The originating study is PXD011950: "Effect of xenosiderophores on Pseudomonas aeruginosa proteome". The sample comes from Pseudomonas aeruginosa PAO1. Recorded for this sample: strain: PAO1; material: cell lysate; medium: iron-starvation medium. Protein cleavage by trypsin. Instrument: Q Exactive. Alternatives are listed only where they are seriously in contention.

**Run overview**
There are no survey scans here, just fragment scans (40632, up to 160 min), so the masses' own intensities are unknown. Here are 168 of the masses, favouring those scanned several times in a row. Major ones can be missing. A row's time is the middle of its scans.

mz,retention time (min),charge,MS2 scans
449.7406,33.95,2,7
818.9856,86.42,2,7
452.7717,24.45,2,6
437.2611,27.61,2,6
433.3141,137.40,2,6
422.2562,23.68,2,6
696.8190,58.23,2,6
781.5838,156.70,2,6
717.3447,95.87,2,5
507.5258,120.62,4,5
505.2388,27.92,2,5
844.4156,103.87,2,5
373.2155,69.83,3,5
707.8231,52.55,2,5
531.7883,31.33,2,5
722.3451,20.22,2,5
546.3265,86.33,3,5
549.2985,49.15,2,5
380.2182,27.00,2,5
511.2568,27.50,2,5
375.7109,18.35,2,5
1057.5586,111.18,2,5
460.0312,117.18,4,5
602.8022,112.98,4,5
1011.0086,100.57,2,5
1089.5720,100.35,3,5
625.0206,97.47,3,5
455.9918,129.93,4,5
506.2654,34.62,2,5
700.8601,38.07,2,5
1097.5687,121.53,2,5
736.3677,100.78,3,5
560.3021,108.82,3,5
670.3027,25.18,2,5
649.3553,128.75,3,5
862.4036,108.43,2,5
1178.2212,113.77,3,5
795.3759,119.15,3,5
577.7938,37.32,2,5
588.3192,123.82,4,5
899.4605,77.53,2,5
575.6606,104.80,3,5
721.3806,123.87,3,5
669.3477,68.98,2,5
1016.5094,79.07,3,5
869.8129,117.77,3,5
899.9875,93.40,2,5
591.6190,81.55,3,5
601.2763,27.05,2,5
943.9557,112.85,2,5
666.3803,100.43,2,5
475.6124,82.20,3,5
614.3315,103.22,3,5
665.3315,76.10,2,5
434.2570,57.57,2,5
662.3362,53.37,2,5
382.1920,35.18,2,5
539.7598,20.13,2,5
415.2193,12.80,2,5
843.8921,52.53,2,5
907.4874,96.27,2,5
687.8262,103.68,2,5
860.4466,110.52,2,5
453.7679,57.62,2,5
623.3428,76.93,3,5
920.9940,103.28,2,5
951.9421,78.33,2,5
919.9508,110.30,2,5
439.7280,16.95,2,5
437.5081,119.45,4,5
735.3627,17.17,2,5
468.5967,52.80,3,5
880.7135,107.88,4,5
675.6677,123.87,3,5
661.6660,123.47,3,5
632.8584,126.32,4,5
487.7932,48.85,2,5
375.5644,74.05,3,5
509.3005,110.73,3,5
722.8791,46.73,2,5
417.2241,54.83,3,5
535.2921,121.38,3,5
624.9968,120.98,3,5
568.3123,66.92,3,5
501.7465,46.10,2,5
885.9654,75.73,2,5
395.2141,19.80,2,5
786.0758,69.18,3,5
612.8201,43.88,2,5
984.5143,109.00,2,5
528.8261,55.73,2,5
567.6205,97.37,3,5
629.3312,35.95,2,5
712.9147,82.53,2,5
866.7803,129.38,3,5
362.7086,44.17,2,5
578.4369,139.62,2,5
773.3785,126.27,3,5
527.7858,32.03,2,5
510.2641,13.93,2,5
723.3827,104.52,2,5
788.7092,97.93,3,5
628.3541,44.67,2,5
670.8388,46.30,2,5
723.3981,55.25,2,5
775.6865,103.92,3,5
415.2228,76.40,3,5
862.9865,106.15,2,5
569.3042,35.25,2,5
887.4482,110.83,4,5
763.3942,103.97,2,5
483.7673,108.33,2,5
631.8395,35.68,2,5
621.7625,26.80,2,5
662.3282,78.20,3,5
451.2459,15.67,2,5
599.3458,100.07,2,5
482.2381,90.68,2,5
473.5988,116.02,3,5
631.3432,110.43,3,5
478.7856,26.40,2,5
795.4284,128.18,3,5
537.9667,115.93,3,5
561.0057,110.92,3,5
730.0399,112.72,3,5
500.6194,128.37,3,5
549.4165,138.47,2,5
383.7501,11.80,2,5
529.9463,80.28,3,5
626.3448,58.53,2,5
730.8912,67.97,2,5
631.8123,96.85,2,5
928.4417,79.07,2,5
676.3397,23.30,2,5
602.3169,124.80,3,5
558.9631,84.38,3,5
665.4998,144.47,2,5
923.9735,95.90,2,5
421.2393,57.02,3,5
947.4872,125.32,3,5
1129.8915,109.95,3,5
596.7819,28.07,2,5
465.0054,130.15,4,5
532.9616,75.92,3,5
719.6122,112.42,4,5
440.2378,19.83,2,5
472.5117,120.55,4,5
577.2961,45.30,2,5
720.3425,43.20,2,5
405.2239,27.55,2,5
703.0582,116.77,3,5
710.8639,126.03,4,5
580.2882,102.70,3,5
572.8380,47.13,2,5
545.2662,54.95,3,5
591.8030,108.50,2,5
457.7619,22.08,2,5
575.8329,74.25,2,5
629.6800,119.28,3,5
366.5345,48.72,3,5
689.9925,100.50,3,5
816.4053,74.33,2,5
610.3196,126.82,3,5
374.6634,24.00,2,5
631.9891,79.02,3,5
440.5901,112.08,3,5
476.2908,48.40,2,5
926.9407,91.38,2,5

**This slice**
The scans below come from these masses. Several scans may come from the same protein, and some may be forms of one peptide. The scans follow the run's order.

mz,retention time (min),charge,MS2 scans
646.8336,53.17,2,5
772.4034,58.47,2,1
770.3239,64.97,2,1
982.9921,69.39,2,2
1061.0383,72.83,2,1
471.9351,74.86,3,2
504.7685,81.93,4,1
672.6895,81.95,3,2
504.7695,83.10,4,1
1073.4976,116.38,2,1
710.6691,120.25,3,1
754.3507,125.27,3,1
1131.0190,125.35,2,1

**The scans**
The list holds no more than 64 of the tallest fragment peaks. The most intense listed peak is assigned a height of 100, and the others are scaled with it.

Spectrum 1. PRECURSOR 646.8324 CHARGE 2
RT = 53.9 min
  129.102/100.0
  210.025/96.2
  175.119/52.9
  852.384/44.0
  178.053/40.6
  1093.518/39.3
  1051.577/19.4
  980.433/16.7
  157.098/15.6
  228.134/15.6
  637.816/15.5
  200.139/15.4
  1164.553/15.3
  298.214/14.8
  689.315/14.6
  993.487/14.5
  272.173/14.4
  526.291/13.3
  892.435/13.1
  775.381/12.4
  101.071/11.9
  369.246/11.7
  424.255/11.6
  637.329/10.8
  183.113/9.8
Peptide call: KALQYAVDNDR (99%)
Source protein: Isocitrate dehydrogenase [NADP] (icd, Q02NB5)
Matched peaks: imm Q (101.071), y_1 (175.119), b_2-NH3 (183.113), b_2 (200.139), b_4-NH3 (424.255), y_6 (689.315), y_7 (852.384), y_8 (980.433), y_9 (1093.518), y_10 (1164.553)

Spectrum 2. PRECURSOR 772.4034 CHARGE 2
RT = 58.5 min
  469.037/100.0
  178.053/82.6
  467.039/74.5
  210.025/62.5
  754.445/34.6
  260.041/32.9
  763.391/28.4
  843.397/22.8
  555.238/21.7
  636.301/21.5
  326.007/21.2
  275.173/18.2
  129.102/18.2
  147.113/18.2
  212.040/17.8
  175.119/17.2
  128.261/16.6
Peptide call: unassigned

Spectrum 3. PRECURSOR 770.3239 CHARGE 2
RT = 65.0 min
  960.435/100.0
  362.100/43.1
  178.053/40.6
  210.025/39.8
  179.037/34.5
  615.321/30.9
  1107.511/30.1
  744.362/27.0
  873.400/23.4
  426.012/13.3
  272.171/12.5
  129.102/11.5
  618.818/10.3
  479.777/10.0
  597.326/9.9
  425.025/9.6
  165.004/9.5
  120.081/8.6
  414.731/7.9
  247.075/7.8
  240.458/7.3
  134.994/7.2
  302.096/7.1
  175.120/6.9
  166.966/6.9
Peptide call: MDDAFSEEGSAQPR (99%)
Source protein: Probable cytochrome P450 (PA2475, Q9I107)
Matched peaks: imm F (120.081), y_1 (175.120), b_2 (247.075), y_2 (272.171), internal DDA (302.096), b_3 (362.100), y_6 (615.321), y_7 (744.362), y_8 (873.400), y_9 (960.435), y_10 (1107.511)

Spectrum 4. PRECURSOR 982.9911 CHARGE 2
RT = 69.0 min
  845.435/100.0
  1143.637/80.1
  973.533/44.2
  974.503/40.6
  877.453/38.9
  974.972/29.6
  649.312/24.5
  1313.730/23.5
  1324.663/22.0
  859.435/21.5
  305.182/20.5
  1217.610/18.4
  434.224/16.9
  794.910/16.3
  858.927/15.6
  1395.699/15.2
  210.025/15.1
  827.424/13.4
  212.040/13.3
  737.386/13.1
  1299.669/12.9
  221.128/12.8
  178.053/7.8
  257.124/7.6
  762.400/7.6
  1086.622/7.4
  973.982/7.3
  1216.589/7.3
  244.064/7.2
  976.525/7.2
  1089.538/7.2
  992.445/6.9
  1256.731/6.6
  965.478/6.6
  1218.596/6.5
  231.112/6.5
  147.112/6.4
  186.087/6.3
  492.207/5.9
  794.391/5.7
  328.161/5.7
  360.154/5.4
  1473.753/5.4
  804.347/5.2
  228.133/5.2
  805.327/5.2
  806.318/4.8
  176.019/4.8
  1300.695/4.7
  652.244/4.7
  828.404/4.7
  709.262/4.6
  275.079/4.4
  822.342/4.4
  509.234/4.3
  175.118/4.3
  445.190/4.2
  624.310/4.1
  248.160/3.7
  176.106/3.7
Peptide call: FTENC[+57.0215]GIGIKPVSQEGTK (99%)
Source protein: Isocitrate dehydrogenase [NADP] (icd, Q02NB5)
Matched peaks: y_1 (147.112), a_2 (221.128), internal GIG (228.133), b_2-H2O (231.112), y_2 (248.160), internal NC[+57.0215] (275.079), y_3 (305.182), b_3-H2O (360.154), y_4 (434.224), b_4 (492.207), y_6 (649.312), b_5 (652.244), b_6 (709.262), y_14(2+) (737.386), b_7-H2O (804.347), b_7-NH3 (805.327), b_7 (822.342), y_8-H2O (827.424), y_8-NH3 (828.404), y_8 (845.435), y_16(2+) (858.927), y_16(2+)+i (859.435), y_9 (973.533), precursor-H2O(2+) (973.982), b_9 (992.445), y_10 (1086.622), y_11 (1143.637), b_11 (1217.610), y_12 (1256.731), y_13 (1313.730), y_14 (1473.753)
Likely co-fragmented peptide: NAAADKAGQYVPYKGEQR/2 at m/z 983.49, with y_1 (175.118), b_2 (186.087), b_3 (257.124), b_4 (328.161), y_7 (877.453), y_8 (976.525), y_11 (1324.663), y_12 (1395.699)

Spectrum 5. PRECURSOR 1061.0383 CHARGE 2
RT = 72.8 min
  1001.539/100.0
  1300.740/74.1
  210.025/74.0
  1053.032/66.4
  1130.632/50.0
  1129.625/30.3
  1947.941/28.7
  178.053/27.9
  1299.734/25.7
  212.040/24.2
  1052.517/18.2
Relative to scan 4, this peptide measures about 156.09 Da heavier. Moved by the same mass: that scan's y_8 to 1001.539 (y_9 here), y_9 to 1129.625 (y_10 here), y_11 to 1299.734 (y_12 here).
Peptide call: FTENC[+57.0215]GIGIKPVSQEGTKR (60%)
Source protein: Isocitrate dehydrogenase [NADP] (icd, Q02NB5), if the peptide is right
Matched peaks: y_9 (1001.539), precursor-NH3(2+) (1052.517), y_10 (1129.625), y_12 (1299.734)

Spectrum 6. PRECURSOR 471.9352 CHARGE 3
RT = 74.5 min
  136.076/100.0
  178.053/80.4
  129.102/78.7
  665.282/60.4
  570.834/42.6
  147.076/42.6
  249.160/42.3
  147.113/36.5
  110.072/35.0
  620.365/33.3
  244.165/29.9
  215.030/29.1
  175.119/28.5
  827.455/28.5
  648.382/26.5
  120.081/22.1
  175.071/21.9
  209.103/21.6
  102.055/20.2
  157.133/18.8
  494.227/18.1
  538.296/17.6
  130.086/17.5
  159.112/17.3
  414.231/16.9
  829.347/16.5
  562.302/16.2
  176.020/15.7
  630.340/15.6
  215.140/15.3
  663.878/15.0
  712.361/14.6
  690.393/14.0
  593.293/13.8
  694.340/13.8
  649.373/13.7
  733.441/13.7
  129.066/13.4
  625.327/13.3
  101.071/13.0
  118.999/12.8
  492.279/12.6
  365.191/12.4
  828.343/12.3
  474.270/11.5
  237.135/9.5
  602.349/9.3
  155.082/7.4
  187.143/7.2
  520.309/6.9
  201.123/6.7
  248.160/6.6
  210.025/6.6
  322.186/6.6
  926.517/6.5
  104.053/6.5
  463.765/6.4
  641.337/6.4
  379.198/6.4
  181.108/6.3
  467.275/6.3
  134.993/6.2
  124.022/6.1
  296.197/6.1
Peptide call: SSVTLVHKGNIMK (99%)
Source protein: Isocitrate dehydrogenase [NADP] (icd, Q02NB5)
Matched peaks: imm M (104.053), imm H (110.072), y_1-H2O (129.102), y_1-NH3 (130.086), a_2 (147.076), y_1 (147.113), b_2 (175.071), y_7(2+) (414.231), y_8(2+) (463.765), y_9(2+) (520.309), y_5 (562.302), y_10(2+) (570.834), y_11(2+) (620.365), y_12(2+) (663.878), y_6 (690.393), y_7 (827.455), y_8 (926.517)

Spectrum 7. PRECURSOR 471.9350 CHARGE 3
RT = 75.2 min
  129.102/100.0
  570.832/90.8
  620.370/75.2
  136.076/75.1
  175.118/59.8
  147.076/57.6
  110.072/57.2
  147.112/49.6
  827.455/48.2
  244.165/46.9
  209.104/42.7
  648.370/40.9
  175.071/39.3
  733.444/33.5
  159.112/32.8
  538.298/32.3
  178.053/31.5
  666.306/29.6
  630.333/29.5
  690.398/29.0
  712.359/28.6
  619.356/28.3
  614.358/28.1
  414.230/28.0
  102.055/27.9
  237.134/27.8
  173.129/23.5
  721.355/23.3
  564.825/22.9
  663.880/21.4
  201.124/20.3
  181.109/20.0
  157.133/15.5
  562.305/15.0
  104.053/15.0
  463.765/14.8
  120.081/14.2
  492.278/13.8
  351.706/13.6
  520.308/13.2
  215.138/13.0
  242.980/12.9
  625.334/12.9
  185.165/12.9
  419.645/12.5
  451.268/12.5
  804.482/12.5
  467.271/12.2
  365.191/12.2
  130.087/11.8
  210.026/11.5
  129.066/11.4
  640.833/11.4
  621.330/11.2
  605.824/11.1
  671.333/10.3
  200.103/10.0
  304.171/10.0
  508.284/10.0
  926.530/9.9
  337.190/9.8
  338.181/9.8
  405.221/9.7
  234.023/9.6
Same precursor as scan 6. Shared peaks include scan 6's y_7, y_7(2+), y_8, y_8(2+), y_9(2+), y_10(2+), y_11(2+) and y_12(2+).
Peptide call: SSVTLVHKGNIMK (99%)
Source protein: Isocitrate dehydrogenase [NADP] (icd, Q02NB5)
Matched peaks: imm M (104.053), imm H (110.072), y_1-H2O (129.102), y_1-NH3 (130.087), a_2 (147.076), y_1 (147.112), b_2 (175.071), y_6-NH3(2+) (337.190), y_7(2+) (414.230), internal TLVH (451.268), y_8(2+) (463.765), y_9(2+) (520.308), y_5 (562.305), y_10(2+) (570.832), y_11(2+) (620.370), b_12-H2O(2+) (625.334), y_12(2+) (663.880), y_6 (690.398), y_7 (827.455), y_8 (926.530)

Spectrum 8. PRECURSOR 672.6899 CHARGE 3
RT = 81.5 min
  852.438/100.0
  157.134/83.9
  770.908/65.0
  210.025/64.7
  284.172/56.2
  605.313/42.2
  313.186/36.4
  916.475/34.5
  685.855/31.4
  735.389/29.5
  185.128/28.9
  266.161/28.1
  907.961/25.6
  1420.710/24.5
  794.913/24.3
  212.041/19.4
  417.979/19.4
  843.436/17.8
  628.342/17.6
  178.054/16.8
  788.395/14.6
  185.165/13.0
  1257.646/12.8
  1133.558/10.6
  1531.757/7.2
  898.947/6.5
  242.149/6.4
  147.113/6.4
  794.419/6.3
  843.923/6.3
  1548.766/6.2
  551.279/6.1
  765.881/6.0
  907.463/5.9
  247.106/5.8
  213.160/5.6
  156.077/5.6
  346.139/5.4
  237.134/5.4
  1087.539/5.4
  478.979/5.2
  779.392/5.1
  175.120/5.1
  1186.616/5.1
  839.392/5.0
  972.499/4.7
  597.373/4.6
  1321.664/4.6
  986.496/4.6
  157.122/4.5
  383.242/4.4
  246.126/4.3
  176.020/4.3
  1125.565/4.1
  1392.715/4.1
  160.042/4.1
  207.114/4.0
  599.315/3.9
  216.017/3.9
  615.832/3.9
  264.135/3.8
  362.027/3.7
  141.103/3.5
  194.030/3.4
Peptide call: ALQYAVDNDRSSVTLVHK (99%)
Source protein: Isocitrate dehydrogenase [NADP] (icd, Q02NB5)
Matched peaks: y_1 (147.113), a_2 (157.134), b_2 (185.128), internal LV-CO (185.165), internal LV (213.160), internal VH (237.134), internal LQ (242.149), y_2-H2O (266.161), y_2 (284.172), b_3 (313.186), y_3 (383.242), y_5 (597.373), y_11(2+) (628.342), y_12(2+) (685.855), y_13(2+) (735.389), y_14(2+) (770.908), y_15-H2O(2+) (843.436), y_15-NH3(2+) (843.923), y_15(2+) (852.438), y_16-H2O(2+) (907.463), y_16-NH3(2+) (907.961), y_16(2+) (916.475)

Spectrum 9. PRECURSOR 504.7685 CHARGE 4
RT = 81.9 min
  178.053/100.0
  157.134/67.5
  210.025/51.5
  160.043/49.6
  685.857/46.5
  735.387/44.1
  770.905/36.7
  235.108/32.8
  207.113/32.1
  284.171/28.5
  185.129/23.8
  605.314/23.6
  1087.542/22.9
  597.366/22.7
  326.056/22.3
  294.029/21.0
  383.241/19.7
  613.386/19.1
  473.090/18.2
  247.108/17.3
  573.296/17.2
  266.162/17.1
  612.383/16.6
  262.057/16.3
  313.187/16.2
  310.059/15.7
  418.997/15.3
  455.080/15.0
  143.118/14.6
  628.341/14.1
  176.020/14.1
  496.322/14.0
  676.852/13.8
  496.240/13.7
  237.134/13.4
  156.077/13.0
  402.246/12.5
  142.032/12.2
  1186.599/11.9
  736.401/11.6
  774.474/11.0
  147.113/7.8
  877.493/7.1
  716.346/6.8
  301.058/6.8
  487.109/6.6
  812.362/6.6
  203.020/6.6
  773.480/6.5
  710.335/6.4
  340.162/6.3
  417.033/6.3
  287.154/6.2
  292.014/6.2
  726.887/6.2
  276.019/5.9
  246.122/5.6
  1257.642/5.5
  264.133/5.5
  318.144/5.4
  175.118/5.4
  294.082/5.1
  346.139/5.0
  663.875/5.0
Same neutral mass as scan 8, in a different charge state and at about the same time. The peaks in common include scan 8's y_1, y_2, y_3, y_5, y_11(2+), y_12(2+), y_13(2+) and y_14(2+).
Peptide call: ALQYAVDNDRSSVTLVHK (99%)
Source protein: Isocitrate dehydrogenase [NADP] (icd, Q02NB5)
Matched peaks: y_1 (147.113), a_2 (157.134), b_2 (185.129), y_2-H2O (266.162), y_2 (284.171), b_3 (313.187), y_3 (383.241), y_4 (496.322), y_5 (597.366), y_11(2+) (628.341), y_12-H2O(2+) (676.852), y_12(2+) (685.857), y_13(2+) (735.387), y_14(2+) (770.905)

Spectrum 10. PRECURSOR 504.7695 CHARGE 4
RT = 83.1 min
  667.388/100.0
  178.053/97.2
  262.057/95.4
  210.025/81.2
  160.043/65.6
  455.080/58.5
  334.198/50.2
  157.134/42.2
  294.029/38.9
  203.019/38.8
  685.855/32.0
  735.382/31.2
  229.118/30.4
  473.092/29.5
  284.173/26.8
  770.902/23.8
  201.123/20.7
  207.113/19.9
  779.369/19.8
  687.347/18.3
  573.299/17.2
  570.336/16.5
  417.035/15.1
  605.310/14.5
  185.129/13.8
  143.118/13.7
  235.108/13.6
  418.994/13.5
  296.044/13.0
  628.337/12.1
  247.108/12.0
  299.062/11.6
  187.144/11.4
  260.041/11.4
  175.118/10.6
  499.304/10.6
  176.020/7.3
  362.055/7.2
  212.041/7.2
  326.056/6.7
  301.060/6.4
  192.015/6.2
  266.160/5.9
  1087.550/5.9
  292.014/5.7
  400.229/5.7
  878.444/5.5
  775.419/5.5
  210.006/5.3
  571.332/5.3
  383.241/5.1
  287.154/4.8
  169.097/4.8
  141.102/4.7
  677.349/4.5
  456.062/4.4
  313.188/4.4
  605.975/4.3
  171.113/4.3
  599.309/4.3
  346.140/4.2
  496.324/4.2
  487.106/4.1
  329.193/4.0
Same neutral mass as scan 8, in a different charge state, but 2 min later. The peaks in common include scan 8's b_2, b_3, y_2, y_3, y_11(2+), y_12(2+), y_13(2+) and y_14(2+).
Peptide call: ALQYAVDNDRSSVTLVHK (99%)
Source protein: Isocitrate dehydrogenase [NADP] (icd, Q02NB5)
Matched peaks: a_2 (157.134), b_2 (185.129), y_2-H2O (266.160), y_2 (284.173), b_3 (313.188), y_3 (383.241), y_4 (496.324), y_11(2+) (628.337), y_12-NH3(2+) (677.349), y_12(2+) (685.855), y_13(2+) (735.382), y_14(2+) (770.902)

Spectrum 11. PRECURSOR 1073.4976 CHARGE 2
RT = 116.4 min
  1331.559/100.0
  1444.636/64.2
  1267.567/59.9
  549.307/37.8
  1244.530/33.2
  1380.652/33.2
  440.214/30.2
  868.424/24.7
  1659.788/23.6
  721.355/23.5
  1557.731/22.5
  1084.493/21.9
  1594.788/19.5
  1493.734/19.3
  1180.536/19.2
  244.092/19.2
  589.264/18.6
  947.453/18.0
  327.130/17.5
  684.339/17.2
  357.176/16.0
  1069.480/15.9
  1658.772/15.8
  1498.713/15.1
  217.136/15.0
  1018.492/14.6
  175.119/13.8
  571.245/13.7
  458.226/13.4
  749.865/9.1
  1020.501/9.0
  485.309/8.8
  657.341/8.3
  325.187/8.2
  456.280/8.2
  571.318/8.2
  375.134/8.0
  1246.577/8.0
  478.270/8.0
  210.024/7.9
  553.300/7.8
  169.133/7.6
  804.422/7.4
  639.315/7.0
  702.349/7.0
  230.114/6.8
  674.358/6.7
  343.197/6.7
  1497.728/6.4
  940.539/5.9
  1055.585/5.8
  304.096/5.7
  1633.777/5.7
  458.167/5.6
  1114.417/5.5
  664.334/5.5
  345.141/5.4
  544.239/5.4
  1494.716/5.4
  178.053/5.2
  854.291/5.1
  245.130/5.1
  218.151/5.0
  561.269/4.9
Peptide call: LMDGATLLSC[+57.0215]SEFGDAM[+15.9949]IAK (99%)
Source protein: Isocitrate dehydrogenase [NADP] (icd, Q02NB5)
Matched peaks: a_2 (217.136), y_2 (218.151), internal GAT (230.114), internal DGA (244.092), b_2 (245.130), internal MDG (304.096), internal GATL (343.197), internal DGAT (345.141), internal MDGA (375.134), y_4 (478.270), y_5-CH4SO (485.309), y_5 (549.307), a_6 (561.269), b_6 (589.264), y_6 (664.334), a_7 (674.358), b_7-H2O (684.339), b_7 (702.349), y_7 (721.355), y_8-CH4SO (804.422), y_8 (868.424), y_10-CH4SO (1020.501), y_10 (1084.493), y_11-CH4SO (1180.536), y_11 (1244.530), y_12-CH4SO (1267.567), y_12 (1331.559), y_13-CH4SO (1380.652), y_13 (1444.636), y_14-CH4SO (1493.734), y_14 (1557.731), y_15 (1658.772), y_15+i (1659.788)

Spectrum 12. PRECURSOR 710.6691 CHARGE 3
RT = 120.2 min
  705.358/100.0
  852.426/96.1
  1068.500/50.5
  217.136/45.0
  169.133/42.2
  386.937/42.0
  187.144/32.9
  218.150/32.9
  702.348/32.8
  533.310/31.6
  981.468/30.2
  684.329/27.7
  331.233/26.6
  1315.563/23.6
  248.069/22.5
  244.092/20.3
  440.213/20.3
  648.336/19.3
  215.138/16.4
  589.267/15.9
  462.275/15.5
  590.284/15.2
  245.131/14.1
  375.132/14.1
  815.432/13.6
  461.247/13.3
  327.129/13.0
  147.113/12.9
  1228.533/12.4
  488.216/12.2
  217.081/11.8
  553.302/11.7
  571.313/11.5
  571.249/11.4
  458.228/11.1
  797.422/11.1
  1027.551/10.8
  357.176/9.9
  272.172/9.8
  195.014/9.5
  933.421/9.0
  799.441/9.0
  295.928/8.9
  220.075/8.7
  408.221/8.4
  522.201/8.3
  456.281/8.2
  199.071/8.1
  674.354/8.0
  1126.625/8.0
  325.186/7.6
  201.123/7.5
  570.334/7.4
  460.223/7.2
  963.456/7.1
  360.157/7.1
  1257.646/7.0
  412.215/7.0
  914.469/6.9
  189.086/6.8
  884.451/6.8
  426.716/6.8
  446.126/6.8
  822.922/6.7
Compared with scan 11, this peptide measures about 16.00 Da lighter. The peaks in common include scan 11's b_2, b_6, b_7 and y_2. Moved by the same mass: scan 11's y_4 to 462.275, y_5 to 533.310, y_6 to 648.336, y_7 to 705.358, y_8 to 852.426.
Peptide call: LMDGATLLSC[+57.0215]SEFGDAMIAK (99%)
Source protein: Isocitrate dehydrogenase [NADP] (icd, Q02NB5)
Matched peaks: y_1 (147.113), internal TL-CO (187.144), internal SE-CO (189.086), internal SE-H2O (199.071), y_2-NH3 (201.123), internal TL (215.138), internal SE (217.081), a_2 (217.136), y_2 (218.150), internal SC[+57.0215]-CO (220.075), internal DGA (244.092), b_2 (245.131), internal SC[+57.0215] (248.069), y_3 (331.233), b_3 (360.157), internal MDGA (375.132), y_8(2+) (426.716), a_5 (460.223), y_4 (462.275), b_5 (488.216), y_5 (533.310), b_6-H2O (571.249), b_6 (589.267), y_6 (648.336), a_7 (674.354), b_7 (702.348), y_7 (705.358), b_8-H2O (797.422), b_8 (815.432), y_8 (852.426), b_9-H2O (884.451), y_9-H2O (963.456), y_9 (981.468), y_10 (1068.500), y_11 (1228.533), y_12 (1315.563)

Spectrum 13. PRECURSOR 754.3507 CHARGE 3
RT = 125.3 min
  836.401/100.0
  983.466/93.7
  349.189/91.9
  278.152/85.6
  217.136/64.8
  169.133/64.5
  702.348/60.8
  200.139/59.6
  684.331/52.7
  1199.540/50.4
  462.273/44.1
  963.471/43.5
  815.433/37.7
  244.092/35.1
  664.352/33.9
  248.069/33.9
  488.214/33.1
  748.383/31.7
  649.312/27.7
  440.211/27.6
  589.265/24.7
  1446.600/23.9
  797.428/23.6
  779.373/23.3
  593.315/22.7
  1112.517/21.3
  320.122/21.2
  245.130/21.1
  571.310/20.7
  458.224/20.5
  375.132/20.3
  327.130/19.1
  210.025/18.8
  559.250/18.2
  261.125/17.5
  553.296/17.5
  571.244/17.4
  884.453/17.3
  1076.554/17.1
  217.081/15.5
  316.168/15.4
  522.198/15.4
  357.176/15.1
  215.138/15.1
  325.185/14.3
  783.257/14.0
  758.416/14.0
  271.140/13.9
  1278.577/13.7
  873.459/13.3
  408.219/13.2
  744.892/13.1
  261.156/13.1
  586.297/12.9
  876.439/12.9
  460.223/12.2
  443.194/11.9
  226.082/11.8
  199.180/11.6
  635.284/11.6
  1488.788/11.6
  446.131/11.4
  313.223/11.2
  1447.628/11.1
Against scan 12, this peptide measures about 131.04 Da heavier. Recurring here: scan 12's b_2, b_5, b_6, b_7 and b_8. Shifted by that mass: scan 12's y_1 to 278.152 (y_2 here), y_2 to 349.189 (y_3 here), y_3 to 462.273 (y_4 here), y_4 to 593.315 (y_5 here), y_5 to 664.352 (y_6 here).
Peptide call: LMDGATLLSC[+57.0215]SEFGDAMIAKM (99%)
Source protein: Isocitrate dehydrogenase [NADP] (icd, Q02NB5)
Matched peaks: internal AK (200.139), internal TL (215.138), internal SE (217.081), a_2 (217.136), internal DGA (244.092), b_2 (245.130), internal SC[+57.0215] (248.069), y_2-NH3 (261.125), y_2 (278.152), internal IAK (313.223), internal AMI (316.168), internal FGD (320.122), y_3 (349.189), internal MDGA (375.132), a_5 (460.223), y_4 (462.273), b_5 (488.214), b_6-H2O (571.244), b_6 (589.265), y_5 (593.315), y_6 (664.352), b_7-H2O (684.331), b_7 (702.348), y_7 (779.373), b_8-H2O (797.428), b_8 (815.433), y_8 (836.401), b_9-H2O (884.453), y_9 (983.466), y_10 (1112.517), y_11 (1199.540), b_12 (1278.577), y_13 (1446.600)

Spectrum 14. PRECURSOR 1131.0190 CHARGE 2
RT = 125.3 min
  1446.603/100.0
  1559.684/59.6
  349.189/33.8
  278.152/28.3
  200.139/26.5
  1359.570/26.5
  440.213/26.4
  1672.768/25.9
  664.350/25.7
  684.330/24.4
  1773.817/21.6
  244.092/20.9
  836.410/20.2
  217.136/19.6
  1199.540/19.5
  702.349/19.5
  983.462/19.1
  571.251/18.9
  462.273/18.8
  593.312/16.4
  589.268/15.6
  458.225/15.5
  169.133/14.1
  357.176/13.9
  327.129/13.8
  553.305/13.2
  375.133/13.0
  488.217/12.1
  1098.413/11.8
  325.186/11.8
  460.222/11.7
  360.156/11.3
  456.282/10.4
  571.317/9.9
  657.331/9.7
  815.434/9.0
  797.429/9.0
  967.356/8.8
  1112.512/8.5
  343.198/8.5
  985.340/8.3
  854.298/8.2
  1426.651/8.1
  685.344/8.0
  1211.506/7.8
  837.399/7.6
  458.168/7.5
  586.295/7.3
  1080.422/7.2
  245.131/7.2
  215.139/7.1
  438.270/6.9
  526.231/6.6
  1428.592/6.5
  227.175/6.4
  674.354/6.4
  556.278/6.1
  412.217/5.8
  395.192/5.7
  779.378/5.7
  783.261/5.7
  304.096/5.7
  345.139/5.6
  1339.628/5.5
The same neutral mass as scan 13, at another charge and at about the same time. The peaks in common include scan 13's y_4, y_5, y_6, y_7, y_9, y_10, y_11 and y_13.
Peptide call: LMDGATLLSC[+57.0215]SEFGDAMIAKM (99%)
Source protein: Isocitrate dehydrogenase [NADP] (icd, Q02NB5)
Matched peaks: internal AK (200.139), internal TL (215.139), a_2 (217.136), internal LL (227.175), internal DGA (244.092), b_2 (245.131), y_2 (278.152), internal MDG (304.096), internal GATL (343.198), internal DGAT (345.139), y_3 (349.189), b_3 (360.156), internal MDGA (375.133), a_5 (460.222), y_4 (462.273), b_5 (488.217), b_6-H2O (571.251), b_6 (589.268), y_5 (593.312), y_6 (664.350), a_7 (674.354), b_7-H2O (684.330), b_7 (702.349), y_7 (779.378), b_8-H2O (797.429), b_8 (815.434), y_9 (983.462), y_10 (1112.512), y_11 (1199.540), y_12 (1359.570), y_13-H2O (1428.592), y_13 (1446.603), y_14 (1559.684), y_15 (1672.768), y_16 (1773.817)

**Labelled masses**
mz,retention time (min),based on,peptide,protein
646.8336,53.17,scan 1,KALQYAVDNDR,icd
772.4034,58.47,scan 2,no label,-
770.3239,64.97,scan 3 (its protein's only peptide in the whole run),MDDAFSEEGSAQPR,Probable cytochrome P450 (Q9I107) (rests on one peptide)
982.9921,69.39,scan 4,FTENC[+57.0215]GIGIKPVSQEGTK,icd
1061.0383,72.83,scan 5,FTENC[+57.0215]GIGIKPVSQEGTKR (uncertain),"icd, if the peptide is right"
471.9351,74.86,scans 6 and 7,SSVTLVHKGNIMK,icd
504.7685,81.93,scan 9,ALQYAVDNDRSSVTLVHK,icd
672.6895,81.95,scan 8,ALQYAVDNDRSSVTLVHK,icd
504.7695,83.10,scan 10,ALQYAVDNDRSSVTLVHK,icd
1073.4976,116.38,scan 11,LMDGATLLSC[+57.0215]SEFGDAM[+15.9949]IAK,icd
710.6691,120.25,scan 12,LMDGATLLSC[+57.0215]SEFGDAMIAK,icd
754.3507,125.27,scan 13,LMDGATLLSC[+57.0215]SEFGDAMIAKM,icd
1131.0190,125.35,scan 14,LMDGATLLSC[+57.0215]SEFGDAMIAKM,icd

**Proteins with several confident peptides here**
- Scans 1, 4, 6, 7, 8, 9, 10, 11, 12, 13 and 14: 6 peptides of Isocitrate dehydrogenase [NADP] (icd, Q02NB5). These scans cover residues 192-209, 214-237 and 398-418 of its 418 residues. Scan 5 may belong here too.